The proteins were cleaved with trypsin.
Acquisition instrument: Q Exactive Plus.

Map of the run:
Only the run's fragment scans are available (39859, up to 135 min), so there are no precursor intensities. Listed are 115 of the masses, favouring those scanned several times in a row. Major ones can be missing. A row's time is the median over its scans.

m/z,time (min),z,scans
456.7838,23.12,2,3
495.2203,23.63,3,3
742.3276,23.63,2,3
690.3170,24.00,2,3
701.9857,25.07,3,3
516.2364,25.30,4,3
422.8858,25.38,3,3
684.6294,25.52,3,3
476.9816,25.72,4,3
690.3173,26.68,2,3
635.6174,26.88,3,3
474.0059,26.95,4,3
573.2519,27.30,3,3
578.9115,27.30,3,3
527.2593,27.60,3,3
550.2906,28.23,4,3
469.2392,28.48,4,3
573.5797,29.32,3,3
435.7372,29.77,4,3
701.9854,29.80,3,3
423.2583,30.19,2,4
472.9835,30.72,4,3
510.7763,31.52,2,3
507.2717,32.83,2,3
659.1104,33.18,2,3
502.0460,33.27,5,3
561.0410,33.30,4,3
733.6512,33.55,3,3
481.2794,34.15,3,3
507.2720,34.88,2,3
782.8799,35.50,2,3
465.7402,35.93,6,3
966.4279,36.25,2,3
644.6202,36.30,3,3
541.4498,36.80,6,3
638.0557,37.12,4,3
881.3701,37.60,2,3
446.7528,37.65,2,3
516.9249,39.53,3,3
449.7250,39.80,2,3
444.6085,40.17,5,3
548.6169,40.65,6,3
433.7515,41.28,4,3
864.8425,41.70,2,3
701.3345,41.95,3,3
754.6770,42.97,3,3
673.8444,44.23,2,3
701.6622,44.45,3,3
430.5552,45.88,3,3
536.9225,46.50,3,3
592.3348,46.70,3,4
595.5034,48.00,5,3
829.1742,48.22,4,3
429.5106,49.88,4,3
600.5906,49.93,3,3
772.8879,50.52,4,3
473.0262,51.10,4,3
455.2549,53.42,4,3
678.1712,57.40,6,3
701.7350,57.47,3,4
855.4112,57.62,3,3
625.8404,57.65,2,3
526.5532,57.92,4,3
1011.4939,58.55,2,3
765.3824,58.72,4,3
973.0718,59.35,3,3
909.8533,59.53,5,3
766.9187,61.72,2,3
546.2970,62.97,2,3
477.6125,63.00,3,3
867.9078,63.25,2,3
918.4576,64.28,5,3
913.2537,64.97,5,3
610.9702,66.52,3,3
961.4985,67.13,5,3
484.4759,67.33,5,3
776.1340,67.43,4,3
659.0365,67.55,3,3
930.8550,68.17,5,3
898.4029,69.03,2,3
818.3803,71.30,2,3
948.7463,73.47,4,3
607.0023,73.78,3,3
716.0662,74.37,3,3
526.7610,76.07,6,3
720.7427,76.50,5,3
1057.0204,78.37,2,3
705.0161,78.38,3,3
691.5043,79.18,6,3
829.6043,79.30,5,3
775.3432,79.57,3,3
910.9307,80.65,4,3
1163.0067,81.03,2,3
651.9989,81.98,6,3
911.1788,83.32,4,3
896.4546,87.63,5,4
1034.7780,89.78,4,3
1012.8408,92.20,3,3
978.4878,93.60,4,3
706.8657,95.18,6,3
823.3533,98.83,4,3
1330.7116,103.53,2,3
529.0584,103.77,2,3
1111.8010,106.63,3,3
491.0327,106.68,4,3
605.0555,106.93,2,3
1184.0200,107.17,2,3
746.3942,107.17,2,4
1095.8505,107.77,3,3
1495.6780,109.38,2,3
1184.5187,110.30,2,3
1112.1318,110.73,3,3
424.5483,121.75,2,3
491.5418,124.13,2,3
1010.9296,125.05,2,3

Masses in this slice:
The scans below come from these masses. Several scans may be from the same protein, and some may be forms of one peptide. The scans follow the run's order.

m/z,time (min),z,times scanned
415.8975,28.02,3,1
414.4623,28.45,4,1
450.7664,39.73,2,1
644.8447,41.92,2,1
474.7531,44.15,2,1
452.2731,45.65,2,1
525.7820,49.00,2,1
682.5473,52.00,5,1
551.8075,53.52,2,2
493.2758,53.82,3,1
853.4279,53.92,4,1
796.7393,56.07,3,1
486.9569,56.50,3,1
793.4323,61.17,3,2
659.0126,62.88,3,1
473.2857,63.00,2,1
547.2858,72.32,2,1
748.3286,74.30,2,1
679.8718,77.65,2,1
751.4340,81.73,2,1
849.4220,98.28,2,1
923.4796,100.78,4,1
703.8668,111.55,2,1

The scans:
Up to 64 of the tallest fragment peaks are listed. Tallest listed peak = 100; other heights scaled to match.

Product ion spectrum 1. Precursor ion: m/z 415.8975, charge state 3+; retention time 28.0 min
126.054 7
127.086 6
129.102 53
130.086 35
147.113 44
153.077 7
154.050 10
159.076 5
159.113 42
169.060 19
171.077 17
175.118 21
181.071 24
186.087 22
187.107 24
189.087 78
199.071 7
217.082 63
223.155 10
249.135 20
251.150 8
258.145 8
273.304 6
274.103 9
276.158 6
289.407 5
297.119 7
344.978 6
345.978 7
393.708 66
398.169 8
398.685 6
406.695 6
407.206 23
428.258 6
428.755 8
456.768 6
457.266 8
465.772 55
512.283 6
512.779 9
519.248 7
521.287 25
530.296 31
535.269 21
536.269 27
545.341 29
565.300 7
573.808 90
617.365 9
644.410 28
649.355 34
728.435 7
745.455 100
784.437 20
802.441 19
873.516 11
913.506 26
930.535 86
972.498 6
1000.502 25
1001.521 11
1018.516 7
Assigned peaks: 147.113 [y1 +K] | 276.158 [y2 +E] | 545.341 [y4 +RL] | 644.410 [y5 +V] | 745.455 [y6 +T] | 873.516 [y7 +Q] | 930.535 [y8 +G] | 465.772 [y8++] | 530.296 [y9++ +E] | 573.808 [y10++ +S] | 187.107 [b2 +VS] | 129.102 [y1-H2O] | 130.086 [y1-NH3] | 258.145 [y2-H2O] | 728.435 [y6-NH3] | 428.258 [y7-H2O++] | 428.755 [y7-NH3++] | 913.506 [y8-NH3] | 456.768 [y8-H2O++] | 457.266 [y8-NH3++] | 521.287 [y9-H2O++] | 565.300 [y10-NH3++] | 159.113 [a2] | 186.087 [internal GQ] | 189.087 [internal SE-CO] | 199.071 [internal SE-H2O] | 217.082 [internal SE] | 274.103 [internal SEG]
Possible identities: {"VSEGQTVRLEK": "99%"}

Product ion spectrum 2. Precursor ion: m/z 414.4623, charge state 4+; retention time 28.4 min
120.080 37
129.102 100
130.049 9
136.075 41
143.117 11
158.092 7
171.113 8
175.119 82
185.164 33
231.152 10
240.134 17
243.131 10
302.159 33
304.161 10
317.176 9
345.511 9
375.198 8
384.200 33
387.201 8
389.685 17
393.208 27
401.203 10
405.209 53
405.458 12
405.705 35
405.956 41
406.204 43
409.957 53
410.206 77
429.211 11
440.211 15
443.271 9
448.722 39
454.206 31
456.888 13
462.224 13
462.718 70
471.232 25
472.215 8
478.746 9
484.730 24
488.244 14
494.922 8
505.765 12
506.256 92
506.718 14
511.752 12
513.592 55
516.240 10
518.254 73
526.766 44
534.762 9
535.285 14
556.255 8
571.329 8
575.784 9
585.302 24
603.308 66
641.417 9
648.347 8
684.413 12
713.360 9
Assigned peaks: 175.119 [y1 +R] | 304.161 [y2 +E] | 405.209 [y3 +T] | 506.256 [y4 +T] | 603.308 [y5 +P] | 302.159 [y5++] | 243.131 [b3++ +[Carbamyl]-RRE] | 462.718 [b6++ +FYE] | 526.766 [b7++ +K] | 158.092 [y1-NH3] | 387.201 [y3-H2O] | 488.244 [y4-H2O] | 585.302 [y5-H2O] | 389.685 [b5-NH3++] | 454.206 [b6-NH3++] | 518.254 [b7-NH3++] | 409.957 [parent-H2O++++] | 410.206 [parent-NH3++++] | 120.080 [F immonium] | 136.075 [Y immonium]
Possible identities: {"[Carbamyl]-RREFYEKPTTER": "80%"}

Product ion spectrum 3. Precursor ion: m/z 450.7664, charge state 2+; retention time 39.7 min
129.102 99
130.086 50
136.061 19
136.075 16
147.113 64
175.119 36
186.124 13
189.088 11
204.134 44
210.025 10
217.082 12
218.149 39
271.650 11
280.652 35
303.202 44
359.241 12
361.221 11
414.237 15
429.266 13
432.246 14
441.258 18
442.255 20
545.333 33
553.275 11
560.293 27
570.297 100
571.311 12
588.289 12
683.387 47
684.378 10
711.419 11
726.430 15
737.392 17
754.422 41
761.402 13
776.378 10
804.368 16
Assigned peaks: 147.113 [y1 +K] | 218.149 [y2 +A] | 441.258 [b3 +[Carbamyl]-RLQ] | 570.297 [b4 +E] | 683.387 [b5 +L] | 754.422 [b6 +A] | 129.102 [y1-H2O] | 130.086 [y1-NH3] | 571.311 [y5-NH3] | 553.275 [b4-NH3] | 737.392 [b6-NH3] | 726.430 [a6] | 442.255 [parent-NH3++]
Possible identities: {"[Carbamyl]-RLQELAK": "90%"}

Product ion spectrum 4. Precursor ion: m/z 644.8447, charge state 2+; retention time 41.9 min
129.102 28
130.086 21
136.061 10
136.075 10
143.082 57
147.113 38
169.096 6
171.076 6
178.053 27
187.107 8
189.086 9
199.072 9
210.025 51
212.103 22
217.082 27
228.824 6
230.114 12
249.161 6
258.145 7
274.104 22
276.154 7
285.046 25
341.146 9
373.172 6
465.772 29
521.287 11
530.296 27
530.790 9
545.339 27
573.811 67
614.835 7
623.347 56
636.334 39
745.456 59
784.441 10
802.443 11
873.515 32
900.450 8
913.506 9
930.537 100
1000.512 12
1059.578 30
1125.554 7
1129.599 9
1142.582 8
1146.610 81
Relative to scan 1, this peptide measures about 43.00 Da heavier. The peaks in common include scan 1's y2, y4, y6, y7, y8, y8++, y9++ and y10++. Moved by the same mass: that scan's b2 to 230.114.
Assigned peaks: 147.113 [y1 +K] | 276.154 [y2 +E] | 545.339 [y4 +RL] | 745.456 [y6 +TV] | 873.515 [y7 +Q] | 930.537 [y8 +G] | 465.772 [y8++] | 1059.578 [y9 +E] | 530.296 [y9++] | 1146.610 [y10 +S] | 573.811 [y10++] | 143.082 [b1 +[Carbamyl]-V] | 230.114 [b2 +S] | 900.450 [b8] | 1142.582 [b10 +LE] | 129.102 [y1-H2O] | 130.086 [y1-NH3] | 258.145 [y2-H2O] | 913.506 [y8-NH3] | 521.287 [y9-H2O++] | 212.103 [b2-H2O] | 341.146 [b3-H2O] | 1125.554 [b10-NH3] | 636.334 [parent-NH3++] | 189.086 [internal SE-CO] | 199.072 [internal SE-H2O] | 217.082 [internal SE] | 274.104 [internal SEG]
Possible identities: {"[Carbamyl]-VSEGQTVRLEK": "90%"}

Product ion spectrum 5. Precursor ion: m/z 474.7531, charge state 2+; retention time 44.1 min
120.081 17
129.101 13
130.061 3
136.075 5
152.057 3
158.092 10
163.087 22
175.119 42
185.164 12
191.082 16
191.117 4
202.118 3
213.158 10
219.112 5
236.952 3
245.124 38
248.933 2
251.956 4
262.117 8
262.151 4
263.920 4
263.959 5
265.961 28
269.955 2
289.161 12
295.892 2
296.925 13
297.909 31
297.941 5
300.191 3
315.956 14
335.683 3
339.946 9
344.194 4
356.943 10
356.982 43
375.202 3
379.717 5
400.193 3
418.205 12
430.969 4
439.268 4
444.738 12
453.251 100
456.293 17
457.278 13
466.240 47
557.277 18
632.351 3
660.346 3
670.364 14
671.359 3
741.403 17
Assigned peaks: 175.119 [y1 +R] | 289.161 [y3 +GG] | 418.205 [y4 +E] | 344.194 [y6++ +IR] | 379.717 [y7++ +A] | 191.082 [b1 +[Carbamyl]-F] | 262.117 [b2 +A] | 375.202 [b3 +I] | 660.346 [b5 +RE] | 158.092 [y1-NH3] | 400.193 [y4-H2O] | 557.277 [y5-NH3] | 670.364 [y6-NH3] | 335.683 [y6-NH3++] | 741.403 [y7-NH3] | 163.087 [a1] | 632.351 [a5] | 466.240 [parent-NH3++] | 120.081 [F immonium]
Possible identities: {"[Carbamyl]-FAIREGGR": "90%"}

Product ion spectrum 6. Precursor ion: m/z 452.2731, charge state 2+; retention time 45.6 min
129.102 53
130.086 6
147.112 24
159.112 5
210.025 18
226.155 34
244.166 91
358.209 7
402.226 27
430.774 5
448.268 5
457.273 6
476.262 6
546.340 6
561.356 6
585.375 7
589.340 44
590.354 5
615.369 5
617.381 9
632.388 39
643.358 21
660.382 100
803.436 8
Assigned peaks: 147.112 [y1 +K] | 244.166 [y2 +P] | 476.262 [b3 +[Carbamyl]-RYI] | 589.340 [b4 +L] | 660.382 [b5 +A] | 129.102 [y1-H2O] | 130.086 [y1-NH3] | 226.155 [y2-H2O] | 643.358 [b5-NH3] | 448.268 [a3] | 632.388 [a5]
Possible identities: {"[Carbamyl]-RYILAPK": "85%"}

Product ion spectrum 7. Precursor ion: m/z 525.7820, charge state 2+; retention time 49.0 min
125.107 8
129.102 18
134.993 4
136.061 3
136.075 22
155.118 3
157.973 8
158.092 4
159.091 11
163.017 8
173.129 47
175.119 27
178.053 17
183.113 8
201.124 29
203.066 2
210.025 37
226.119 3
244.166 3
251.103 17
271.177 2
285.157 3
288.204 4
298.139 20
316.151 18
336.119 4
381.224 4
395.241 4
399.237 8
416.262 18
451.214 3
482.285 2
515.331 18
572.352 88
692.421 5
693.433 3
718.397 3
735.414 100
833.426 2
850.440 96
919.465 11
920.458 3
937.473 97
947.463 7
Assigned peaks: 175.119 [y1 +R] | 288.204 [y2 +L] | 416.262 [y3 +Q] | 515.331 [y4 +V] | 572.352 [y5 +G] | 735.414 [y6 +Y] | 850.440 [y7 +D] | 937.473 [y8 +S] | 201.124 [b2 +LS] | 316.151 [b3 +D] | 158.092 [y1-NH3] | 271.177 [y2-NH3] | 399.237 [y3-NH3] | 919.465 [y8-H2O] | 183.113 [b2-H2O] | 298.139 [b3-H2O] | 173.129 [a2] | 203.066 [internal SD] | 285.157 [internal GVQ] | 336.119 [internal DYG] | 136.075 [Y immonium]
Possible identities: {"LSDYGVQLR": "99%"}

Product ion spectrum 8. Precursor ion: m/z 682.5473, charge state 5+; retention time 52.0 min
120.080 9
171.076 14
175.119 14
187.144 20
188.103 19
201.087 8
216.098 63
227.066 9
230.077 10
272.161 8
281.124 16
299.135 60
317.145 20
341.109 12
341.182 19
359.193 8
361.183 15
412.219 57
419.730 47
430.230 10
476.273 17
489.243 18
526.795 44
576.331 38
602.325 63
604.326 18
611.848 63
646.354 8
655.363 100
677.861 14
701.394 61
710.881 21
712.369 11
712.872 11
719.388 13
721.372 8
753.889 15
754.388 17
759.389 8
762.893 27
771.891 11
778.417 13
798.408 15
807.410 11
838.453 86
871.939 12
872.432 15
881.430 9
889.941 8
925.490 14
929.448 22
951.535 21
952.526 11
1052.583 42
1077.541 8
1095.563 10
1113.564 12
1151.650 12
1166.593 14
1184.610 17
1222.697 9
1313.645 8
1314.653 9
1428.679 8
Assigned peaks: 175.119 [y1 +R] | 361.183 [y3 +GE] | 489.243 [y4 +Q] | 602.325 [y5 +L] | 701.394 [y6 +V] | 838.453 [y7 +H] | 419.730 [y7++] | 951.535 [y8 +I] | 476.273 [y8++] | 1052.583 [y9 +T] | 526.795 [y9++] | 1151.650 [y10 +V] | 576.331 [y10++] | 1222.697 [y11 +A] | 611.848 [y11++] | 655.363 [y12++ +S] | 719.388 [y13++ +Q] | 216.098 [b2 +NT] | 317.145 [b3 +T] | 430.230 [b4 +I] | 604.326 [b11++] | 677.861 [b12++ +F] | 721.372 [b13++ +S] | 771.891 [b14++ +T] | 807.410 [b15++ +A] | 871.939 [b16++ +E] | 929.448 [b17++ +D] | 646.354 [y12-H2O++] | 710.881 [y13-NH3++] | 889.941 [y16-NH3++] | 299.135 [b3-H2O] | 412.219 [b4-H2O] | 712.369 [b13-H2O++] | 712.872 [b13-NH3++] | 762.893 [b14-H2O++] | 798.408 [b15-H2O++] | 188.103 [a2] | 201.087 [internal AE] | 230.077 [internal DN] | 272.161 [internal AVT] | 359.193 [internal SAVT] | 120.080 [F immonium]
Possible identities: {"NTTIPTKHSQVFSTAEDNQSAVTIHVLQGER": "99%"}

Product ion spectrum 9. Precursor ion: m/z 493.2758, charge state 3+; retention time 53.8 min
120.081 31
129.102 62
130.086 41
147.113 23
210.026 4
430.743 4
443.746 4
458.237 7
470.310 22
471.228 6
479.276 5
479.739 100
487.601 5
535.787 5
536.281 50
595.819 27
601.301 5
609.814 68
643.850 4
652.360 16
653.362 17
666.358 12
Assigned peaks: no assignments
Possible identities: no peptide assigned

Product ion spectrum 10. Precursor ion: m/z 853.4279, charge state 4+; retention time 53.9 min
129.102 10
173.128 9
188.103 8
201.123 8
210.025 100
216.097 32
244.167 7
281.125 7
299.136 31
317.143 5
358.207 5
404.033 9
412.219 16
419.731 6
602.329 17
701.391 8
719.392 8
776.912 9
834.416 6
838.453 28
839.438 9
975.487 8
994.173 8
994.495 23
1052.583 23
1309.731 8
Assigned peaks: 602.329 [y5] | 701.391 [y6 +V] | 838.453 [y7 +H] | 419.731 [y7++] | 1052.583 [y9 +TI] | 1309.731 [y12 +SAV] | 719.392 [y13++ +Q] | 776.912 [y14++ +N[Deamidated]] | 834.416 [y15++ +D] | 994.173 [y27+++] | 216.097 [b2 +NT] | 317.143 [b3 +T] | 299.136 [b3-H2O] | 412.219 [b4-H2O] | 188.103 [a2] | 173.128 [internal VT-CO] | 201.123 [internal VT]
Possible identities: {"NTTIPTKHSQVFSTAEDN[Deamidated]QSAVTIHVLQGER selected as M+1": "85%"}

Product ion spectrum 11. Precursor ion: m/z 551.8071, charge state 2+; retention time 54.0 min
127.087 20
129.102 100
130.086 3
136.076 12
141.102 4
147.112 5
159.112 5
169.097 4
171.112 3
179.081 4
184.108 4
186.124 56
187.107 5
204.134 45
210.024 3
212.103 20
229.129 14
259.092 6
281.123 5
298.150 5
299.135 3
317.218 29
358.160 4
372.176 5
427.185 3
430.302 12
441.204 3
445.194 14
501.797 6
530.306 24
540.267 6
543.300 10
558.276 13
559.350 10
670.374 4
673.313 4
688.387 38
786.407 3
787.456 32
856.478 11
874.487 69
Assigned peaks: 147.112 [y1 +K] | 204.134 [y2 +G] | 317.218 [y3 +L] | 430.302 [y4 +I] | 559.350 [y5 +E] | 688.387 [y6 +E] | 787.456 [y7 +V] | 874.487 [y8 +S] | 501.797 [y9++ +K] | 229.129 [b2 +[Carbamyl]-GK] | 673.313 [b6] | 786.407 [b7 +I] | 129.102 [y1-H2O] | 130.086 [y1-NH3] | 186.124 [y2-H2O] | 187.107 [y2-NH3] | 670.374 [y6-H2O] | 856.478 [y8-H2O] | 212.103 [b2-NH3] | 298.150 [b3-H2O] | 299.135 [b3-NH3] | 543.300 [parent-NH3++] | 171.112 [internal LG] | 259.092 [internal EE] | 358.160 [internal VEE] | 372.176 [internal EEI] | 445.194 [internal SVEE]
Possible identities: {"[Carbamyl]-GKSVEEILGK": "80%", "GK[Carbamyl]SVEEILGK": "5%"}
Localization is not certain.

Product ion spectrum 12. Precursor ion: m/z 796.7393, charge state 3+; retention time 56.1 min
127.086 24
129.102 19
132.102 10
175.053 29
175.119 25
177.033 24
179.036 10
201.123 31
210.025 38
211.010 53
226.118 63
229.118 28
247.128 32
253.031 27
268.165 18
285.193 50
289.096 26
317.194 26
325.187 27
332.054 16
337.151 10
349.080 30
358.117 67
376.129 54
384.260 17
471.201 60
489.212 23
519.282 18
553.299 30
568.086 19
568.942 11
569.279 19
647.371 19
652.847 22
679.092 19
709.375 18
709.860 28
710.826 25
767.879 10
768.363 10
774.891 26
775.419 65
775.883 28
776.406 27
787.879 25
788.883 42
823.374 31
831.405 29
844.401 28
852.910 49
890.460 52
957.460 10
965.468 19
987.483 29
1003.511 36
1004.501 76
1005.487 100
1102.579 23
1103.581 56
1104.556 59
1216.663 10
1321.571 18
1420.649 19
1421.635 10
Assigned peaks: 132.102 [y1 +I] | 247.128 [y2 +D] | 285.193 [b2 +LK[Carbamyl]] | 384.260 [b3 +V] | 788.883 [b14++] | 852.910 [b15++ +Q] | 965.468 [b17++ +PQ] | 229.118 [y2-H2O] | 268.165 [b2-NH3] | 844.401 [b15-NH3++]
Possible identities: {"LK[Carbamyl]VYAGNEHNHAAQQPQVLDI": "25%", "[Carbamyl]-LKVYAGNEHNHAAQQPQVLDI": "10%"}
Localization is not certain.

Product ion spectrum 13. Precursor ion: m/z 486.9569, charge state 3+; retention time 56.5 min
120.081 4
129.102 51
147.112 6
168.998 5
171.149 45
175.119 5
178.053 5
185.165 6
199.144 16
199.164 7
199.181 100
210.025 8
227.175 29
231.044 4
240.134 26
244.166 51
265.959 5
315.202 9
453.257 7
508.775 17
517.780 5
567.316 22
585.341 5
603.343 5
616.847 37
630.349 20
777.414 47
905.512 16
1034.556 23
Assigned peaks: 147.112 [y1 +K] | 244.166 [y2 +P] | 315.202 [y3 +A] | 630.349 [y6 +SVE] | 777.414 [y7 +F] | 905.512 [y8 +K] | 453.257 [y8++] | 1034.556 [y9 +E] | 517.780 [y9++] | 567.316 [y10++ +V] | 616.847 [y11++ +V] | 227.175 [b2 +LI] | 129.102 [y1-H2O] | 508.775 [y9-H2O++] | 199.181 [a2] | 171.149 [internal VV-CO] | 199.144 [internal VV] | 120.081 [F immonium]
Possible identities: {"LIVVEKFSVEAPK": "99%"}

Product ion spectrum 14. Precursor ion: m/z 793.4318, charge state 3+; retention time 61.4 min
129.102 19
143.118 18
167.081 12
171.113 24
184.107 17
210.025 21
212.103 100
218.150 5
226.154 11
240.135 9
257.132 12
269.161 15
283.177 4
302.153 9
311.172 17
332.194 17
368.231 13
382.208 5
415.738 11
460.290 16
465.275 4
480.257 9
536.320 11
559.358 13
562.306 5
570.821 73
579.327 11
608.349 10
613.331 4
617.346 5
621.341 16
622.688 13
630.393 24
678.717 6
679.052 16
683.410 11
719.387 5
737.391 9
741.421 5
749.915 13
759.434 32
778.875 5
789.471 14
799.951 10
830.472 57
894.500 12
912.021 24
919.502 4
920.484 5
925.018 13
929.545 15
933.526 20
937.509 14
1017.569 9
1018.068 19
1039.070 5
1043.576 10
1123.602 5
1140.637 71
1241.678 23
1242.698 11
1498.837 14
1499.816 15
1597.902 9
Assigned peaks: 218.150 [y2 +AK] | 332.194 [y3 +N] | 460.290 [y4 +K] | 559.358 [y5 +V] | 630.393 [y6 +A] | 759.434 [y7 +E] | 830.472 [y8 +A] | 415.738 [y8++] | 929.545 [y9 +V] | 465.275 [y9++] | 1043.576 [y10 +N] | 1140.637 [y11 +P] | 570.821 [y11++] | 1241.678 [y12 +T] | 621.341 [y12++] | 1498.837 [y15 +GTV] | 749.915 [y15++] | 1597.902 [y16 +V] | 933.526 [y18++ +PK[Carbamyl]] | 1039.070 [y20++ +PN] | 171.113 [b2 +GL] | 302.153 [b3 +M] | 937.509 [b9] | 129.102 [y1-H2O] | 741.421 [y7-H2O] | 1123.602 [y11-NH3] | 562.306 [y11-NH3++] | 925.018 [y18-NH3++] | 143.118 [a2] | 184.107 [internal PN-CO] | 212.103 [internal PN] | 269.161 [internal PK[Carbamyl]] | 311.172 [internal PNV] | 368.231 [internal PK[Carbamyl]V] | 382.208 [internal PNVA] | 480.257 [internal PNPK[Carbamyl]] | 579.327 [internal PNPK[Carbamyl]V]
Possible identities: {"GLMPNPK[Carbamyl]VGTVTPNVAEAVKNAK": "90%"}

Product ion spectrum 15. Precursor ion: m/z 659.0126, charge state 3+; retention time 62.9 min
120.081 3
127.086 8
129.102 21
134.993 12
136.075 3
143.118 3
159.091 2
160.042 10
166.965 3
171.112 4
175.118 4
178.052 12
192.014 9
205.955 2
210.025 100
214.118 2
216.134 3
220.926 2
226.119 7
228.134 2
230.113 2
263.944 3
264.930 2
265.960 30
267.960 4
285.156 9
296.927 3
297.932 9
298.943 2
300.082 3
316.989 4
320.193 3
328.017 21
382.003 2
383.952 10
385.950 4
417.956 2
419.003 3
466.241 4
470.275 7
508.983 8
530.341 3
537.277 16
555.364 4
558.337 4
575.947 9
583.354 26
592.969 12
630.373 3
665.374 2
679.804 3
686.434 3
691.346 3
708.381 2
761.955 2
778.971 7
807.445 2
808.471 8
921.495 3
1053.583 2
Assigned peaks: 175.118 [y1 +R] | 466.241 [y4 +GYA] | 537.277 [y5 +A] | 708.381 [y6 +K[Carbamyl]] | 807.445 [y7 +V] | 921.495 [y8 +N] | 171.112 [b2 +VA] | 285.156 [b3 +N] | 691.346 [y6-NH3] | 143.118 [a2] | 136.075 [Y immonium]
Possible identities: {"VANLGSLGDQVNVK[Carbamyl]AGYAR": "40%"}

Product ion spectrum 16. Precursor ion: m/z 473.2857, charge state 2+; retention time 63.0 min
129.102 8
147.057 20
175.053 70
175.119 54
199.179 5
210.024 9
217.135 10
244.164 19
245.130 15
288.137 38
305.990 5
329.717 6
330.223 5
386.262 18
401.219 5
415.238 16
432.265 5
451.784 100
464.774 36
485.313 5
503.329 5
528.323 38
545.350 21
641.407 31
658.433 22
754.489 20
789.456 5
Assigned peaks: 175.119 [y1 +R] | 432.265 [y3 +TR] | 545.350 [y4 +L] | 658.433 [y5 +I] | 329.717 [y5++] | 386.262 [y6++ +L] | 175.053 [b1 +[Carbamyl]-M] | 288.137 [b2 +L] | 401.219 [b3 +I] | 415.238 [y3-NH3] | 528.323 [y4-NH3] | 641.407 [y5-NH3] | 754.489 [y6-NH3] | 147.057 [a1] | 464.774 [parent-NH3++]
Possible identities: {"[Carbamyl]-MLILTRR": "90%"}

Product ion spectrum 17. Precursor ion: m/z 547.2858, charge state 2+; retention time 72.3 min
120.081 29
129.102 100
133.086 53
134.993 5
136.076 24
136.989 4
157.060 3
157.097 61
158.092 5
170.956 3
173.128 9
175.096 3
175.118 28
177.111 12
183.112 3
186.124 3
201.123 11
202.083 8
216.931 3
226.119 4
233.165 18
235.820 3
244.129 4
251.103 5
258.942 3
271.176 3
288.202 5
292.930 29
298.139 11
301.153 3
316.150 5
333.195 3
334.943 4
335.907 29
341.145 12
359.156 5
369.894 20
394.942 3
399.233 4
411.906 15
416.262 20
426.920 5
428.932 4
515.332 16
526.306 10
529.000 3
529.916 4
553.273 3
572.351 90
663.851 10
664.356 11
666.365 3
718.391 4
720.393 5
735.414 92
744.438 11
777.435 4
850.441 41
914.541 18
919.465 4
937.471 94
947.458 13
Against scan 7, the neutral mass is about 43.01 Da heavier. The peaks in common include scan 7's y1, y2, y3, y4, y5, y6, y7 and y8. Moved by the same mass: scan 7's b2 to 244.129, b3 to 359.156.
Assigned peaks: 175.118 [y1 +R] | 288.202 [y2 +L] | 416.262 [y3 +Q] | 515.332 [y4 +V] | 572.351 [y5 +G] | 735.414 [y6 +Y] | 850.441 [y7 +D] | 937.471 [y8 +S] | 157.097 [b1 +[Carbamyl]-L] | 244.129 [b2 +S] | 359.156 [b3 +D] | 158.092 [y1-NH3] | 271.176 [y2-NH3] | 399.233 [y3-NH3] | 718.391 [y6-NH3] | 226.119 [b2-H2O] | 341.145 [b3-H2O] | 129.102 [a1] | 136.076 [Y immonium]
Possible identities: {"[Carbamyl]-LSDYGVQLR": "90%"}

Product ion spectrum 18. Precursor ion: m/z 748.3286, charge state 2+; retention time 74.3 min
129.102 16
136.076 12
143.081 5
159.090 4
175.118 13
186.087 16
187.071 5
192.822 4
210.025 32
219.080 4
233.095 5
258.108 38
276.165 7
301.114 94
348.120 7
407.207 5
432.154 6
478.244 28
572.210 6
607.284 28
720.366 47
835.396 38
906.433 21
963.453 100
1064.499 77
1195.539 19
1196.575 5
Assigned peaks: 175.118 [y1 +R] | 276.165 [y2 +T] | 407.207 [y3 +M] | 478.244 [y4 +A] | 607.284 [y5 +E] | 720.366 [y6 +I] | 835.396 [y7 +D] | 906.433 [y8 +A] | 963.453 [y9 +G] | 1064.499 [y10 +T] | 1195.539 [y11 +M] | 186.087 [b2 +[Carbamyl]-AA] | 301.114 [b3 +D] | 432.154 [b4 +M] | 572.210 [b6-H2O] | 187.071 [internal AD] | 233.095 [internal MT] | 348.120 [internal DMT]
Possible identities: {"[Carbamyl]-AADMTGADIEAMTR": "90%"}

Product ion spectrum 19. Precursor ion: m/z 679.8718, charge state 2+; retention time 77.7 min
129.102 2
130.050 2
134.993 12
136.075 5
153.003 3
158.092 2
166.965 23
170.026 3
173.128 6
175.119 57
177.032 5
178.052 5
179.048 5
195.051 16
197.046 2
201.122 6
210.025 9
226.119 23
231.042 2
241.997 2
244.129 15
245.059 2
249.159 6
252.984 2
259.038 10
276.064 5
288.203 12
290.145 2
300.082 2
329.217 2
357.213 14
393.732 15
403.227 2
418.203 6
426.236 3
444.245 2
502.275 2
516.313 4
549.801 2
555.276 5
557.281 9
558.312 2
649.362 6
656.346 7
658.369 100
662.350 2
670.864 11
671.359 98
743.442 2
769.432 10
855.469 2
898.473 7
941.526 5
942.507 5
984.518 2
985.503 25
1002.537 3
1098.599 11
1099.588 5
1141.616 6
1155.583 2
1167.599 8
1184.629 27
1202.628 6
Assigned peaks: 175.119 [y1 +R] | 290.145 [y2 +D] | 418.203 [y3 +Q] | 393.732 [y6++ +LVR] | 1002.537 [y8 +SE] | 558.312 [y9++ +L] | 244.129 [b2 +[Carbamyl]-SI] | 357.213 [b3 +L] | 444.245 [b4 +S] | 1184.629 [b10] | 158.092 [y1-NH3] | 557.281 [y4-NH3] | 656.346 [y5-NH3] | 769.432 [y6-NH3] | 898.473 [y7-NH3] | 984.518 [y8-H2O] | 985.503 [y8-NH3] | 1098.599 [y9-NH3] | 549.801 [y9-NH3++] | 226.119 [b2-H2O] | 426.236 [b4-H2O] | 555.276 [b5-H2O] | 1167.599 [b10-NH3] | 329.217 [a3] | 670.864 [parent-H2O++] | 671.359 [parent-NH3++] | 173.128 [internal LS-CO] | 201.122 [internal LS]
Possible identities: {"[Carbamyl]-SILSELVRQDR": "90%"}

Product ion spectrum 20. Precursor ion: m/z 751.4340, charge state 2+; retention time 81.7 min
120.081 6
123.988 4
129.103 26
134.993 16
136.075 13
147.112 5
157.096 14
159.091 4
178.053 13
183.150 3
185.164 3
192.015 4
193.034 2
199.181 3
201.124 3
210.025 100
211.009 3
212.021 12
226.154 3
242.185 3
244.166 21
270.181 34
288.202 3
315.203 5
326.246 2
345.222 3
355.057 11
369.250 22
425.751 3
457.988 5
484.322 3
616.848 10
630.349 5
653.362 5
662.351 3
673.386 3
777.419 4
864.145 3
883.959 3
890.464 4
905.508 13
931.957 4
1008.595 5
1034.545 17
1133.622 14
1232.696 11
Compared with scan 13, this peptide measures about 43.00 Da heavier. Shared peaks include that scan's y1, y2, y3, y6, y7, y8, y9 and y11++. Shifted by that mass: that scan's b2 to 270.181.
Assigned peaks: 147.112 [y1 +K] | 244.166 [y2 +P] | 315.203 [y3 +A] | 630.349 [y6 +SVE] | 777.419 [y7 +F] | 905.508 [y8 +K] | 1034.545 [y9 +E] | 1133.622 [y10 +V] | 1232.696 [y11 +V] | 616.848 [y11++] | 673.386 [y12++ +I] | 157.096 [b1 +[Carbamyl]-L] | 270.181 [b2 +I] | 369.250 [b3 +V] | 226.154 [y2-H2O] | 129.103 [a1] | 242.185 [a2] | 120.081 [F immonium]
Possible identities: {"[Carbamyl]-LIVVEKFSVEAPK": "90%"}

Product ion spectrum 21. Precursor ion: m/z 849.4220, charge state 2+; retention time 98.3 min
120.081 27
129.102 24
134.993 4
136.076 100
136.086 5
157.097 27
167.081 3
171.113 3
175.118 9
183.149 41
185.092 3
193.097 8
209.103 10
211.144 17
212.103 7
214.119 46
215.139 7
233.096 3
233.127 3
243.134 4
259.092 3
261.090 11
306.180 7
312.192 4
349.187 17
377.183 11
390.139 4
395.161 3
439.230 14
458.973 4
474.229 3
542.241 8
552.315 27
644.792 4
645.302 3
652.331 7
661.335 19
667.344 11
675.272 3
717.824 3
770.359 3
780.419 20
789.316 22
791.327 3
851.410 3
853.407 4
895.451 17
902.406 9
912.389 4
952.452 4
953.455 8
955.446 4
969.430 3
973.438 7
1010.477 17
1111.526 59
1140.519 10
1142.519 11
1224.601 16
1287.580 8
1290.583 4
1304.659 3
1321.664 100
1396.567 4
Assigned peaks: 175.118 [y1 +R] | 439.230 [y3 +YT] | 552.315 [y4 +I] | 667.344 [y5 +D] | 780.419 [y6 +L] | 895.451 [y7 +D] | 1010.477 [y8 +D] | 1111.526 [y9 +T] | 1224.601 [y10 +I] | 1321.664 [y11 +P] | 661.335 [y11++] | 157.097 [b1 +[Carbamyl]-L] | 214.119 [b2 +G] | 377.183 [b3 +Y] | 474.229 [b4 +P] | 652.331 [y11-H2O++] | 129.102 [a1] | 349.187 [a3] | 183.149 [internal PI-CO] | 211.144 [internal PI] | 215.139 [internal IT] | 312.192 [internal PIT] | 542.241 [internal PITDD] | 136.076 [Y immonium]
Possible identities: {"[Carbamyl]-LGYPITDDLDIYTR": "90%"}

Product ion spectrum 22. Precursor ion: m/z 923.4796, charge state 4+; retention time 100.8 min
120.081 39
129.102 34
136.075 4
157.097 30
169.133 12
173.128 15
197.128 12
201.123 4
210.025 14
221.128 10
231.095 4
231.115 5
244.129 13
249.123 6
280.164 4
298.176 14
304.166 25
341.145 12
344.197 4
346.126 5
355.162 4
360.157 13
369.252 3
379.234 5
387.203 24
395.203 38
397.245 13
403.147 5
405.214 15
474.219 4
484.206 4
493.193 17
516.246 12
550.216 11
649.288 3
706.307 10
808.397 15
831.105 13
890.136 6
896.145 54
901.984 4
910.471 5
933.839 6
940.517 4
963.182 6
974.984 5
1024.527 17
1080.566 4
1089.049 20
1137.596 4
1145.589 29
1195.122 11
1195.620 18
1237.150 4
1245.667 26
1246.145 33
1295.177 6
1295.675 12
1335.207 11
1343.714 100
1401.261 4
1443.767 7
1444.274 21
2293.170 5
Assigned peaks: 395.203 [y3 +GYR] | 808.397 [y7] | 910.471 [y16++] | 974.984 [y17++ +E] | 1024.527 [y18++ +V] | 1089.049 [y19++ +E] | 1145.589 [y20++ +I] | 1195.122 [y21++ +V] | 1245.667 [y22++ +T] | 1295.177 [y23++ +V] | 1343.714 [y24++ +P] | 896.145 [y24+++] | 933.839 [y25+++ +I] | 1443.767 [y26++ +S] | 157.097 [b1 +[Carbamyl]-I] | 304.166 [b2 +F] | 405.214 [b3 +T] | 649.288 [b5 +ED] | 706.307 [b6 +G] | 1237.150 [y22-NH3++] | 1335.207 [y24-NH3++] | 387.203 [b3-H2O] | 516.246 [b4-H2O] | 129.102 [a1] | 169.133 [internal PV-CO] | 173.128 [internal SI-CO] | 197.128 [internal PV] | 201.123 [internal SI] | 221.128 [internal FT-CO] | 231.115 [internal FT-H2O] | 244.129 [internal KD] | 249.123 [internal FT] | 280.164 [internal SIP-H2O] | 298.176 [internal SIP] | 346.126 [internal TED] | 397.245 [internal VSIP] | 403.147 [internal TEDG] | 493.193 [internal FTED] | 120.081 [F immonium] | 136.075 [Y immonium] | 1195.620 [y21++ isotope] | 1295.675 [y23++ isotope] | 1444.274 [y26++ isotope]
Possible identities: {"[Carbamyl]-IFTEDGVSIPVTVIEVEANRVTQVKDLANDGYR": "90%"}

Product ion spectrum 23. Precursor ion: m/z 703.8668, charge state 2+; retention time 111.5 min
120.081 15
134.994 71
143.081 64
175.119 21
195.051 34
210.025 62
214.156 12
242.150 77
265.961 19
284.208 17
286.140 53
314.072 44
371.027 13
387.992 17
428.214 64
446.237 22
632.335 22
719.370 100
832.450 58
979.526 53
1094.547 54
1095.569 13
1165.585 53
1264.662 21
Assigned peaks: 175.119 [y1 +R] | 446.237 [y4 +GVD] | 632.335 [y6 +SV] | 719.370 [y7 +S] | 832.450 [y8 +L] | 979.526 [y9 +F] | 1094.547 [y10 +D] | 1165.585 [y11 +A] | 1264.662 [y12 +V] | 143.081 [b1 +[Carbamyl]-V] | 242.150 [b2 +V] | 428.214 [b4 +AD] | 214.156 [a2] | 286.140 [internal VAD] | 120.081 [F immonium]
Possible identities: {"[Carbamyl]-VVADFLSSVGVDR": "85%"}

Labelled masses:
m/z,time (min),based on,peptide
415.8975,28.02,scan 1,VSEGQTVRLEK
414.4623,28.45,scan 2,[Carbamyl]-RREFYEKPTTER (uncertain)
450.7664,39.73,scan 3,[Carbamyl]-RLQELAK
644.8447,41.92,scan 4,[Carbamyl]-VSEGQTVRLEK
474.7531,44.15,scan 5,[Carbamyl]-FAIREGGR
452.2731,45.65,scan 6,[Carbamyl]-RYILAPK
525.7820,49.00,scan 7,LSDYGVQLR
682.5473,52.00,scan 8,NTTIPTKHSQVFSTAEDNQSAVTIHVLQGER
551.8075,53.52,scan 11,[Carbamyl]-GKSVEEILGK (site uncertain)
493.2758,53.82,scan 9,not assigned
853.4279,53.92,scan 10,NTTIPTKHSQVFSTAEDN[Deamidated]QSAVTIHVLQGER selected as M+1
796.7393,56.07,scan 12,LK[Carbamyl]VYAGNEHNHAAQQPQVLDI (only a guess)
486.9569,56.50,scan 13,LIVVEKFSVEAPK
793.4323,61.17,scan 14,GLMPNPK[Carbamyl]VGTVTPNVAEAVKNAK
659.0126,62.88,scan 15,VANLGSLGDQVNVK[Carbamyl]AGYAR (only a guess)
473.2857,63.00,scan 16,[Carbamyl]-MLILTRR
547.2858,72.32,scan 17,[Carbamyl]-LSDYGVQLR
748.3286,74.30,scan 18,[Carbamyl]-AADMTGADIEAMTR
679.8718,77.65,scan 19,[Carbamyl]-SILSELVRQDR
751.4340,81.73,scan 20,[Carbamyl]-LIVVEKFSVEAPK
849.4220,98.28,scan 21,[Carbamyl]-LGYPITDDLDIYTR
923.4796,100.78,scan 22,[Carbamyl]-IFTEDGVSIPVTVIEVEANRVTQVKDLANDGYR
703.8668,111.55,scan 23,[Carbamyl]-VVADFLSSVGVDR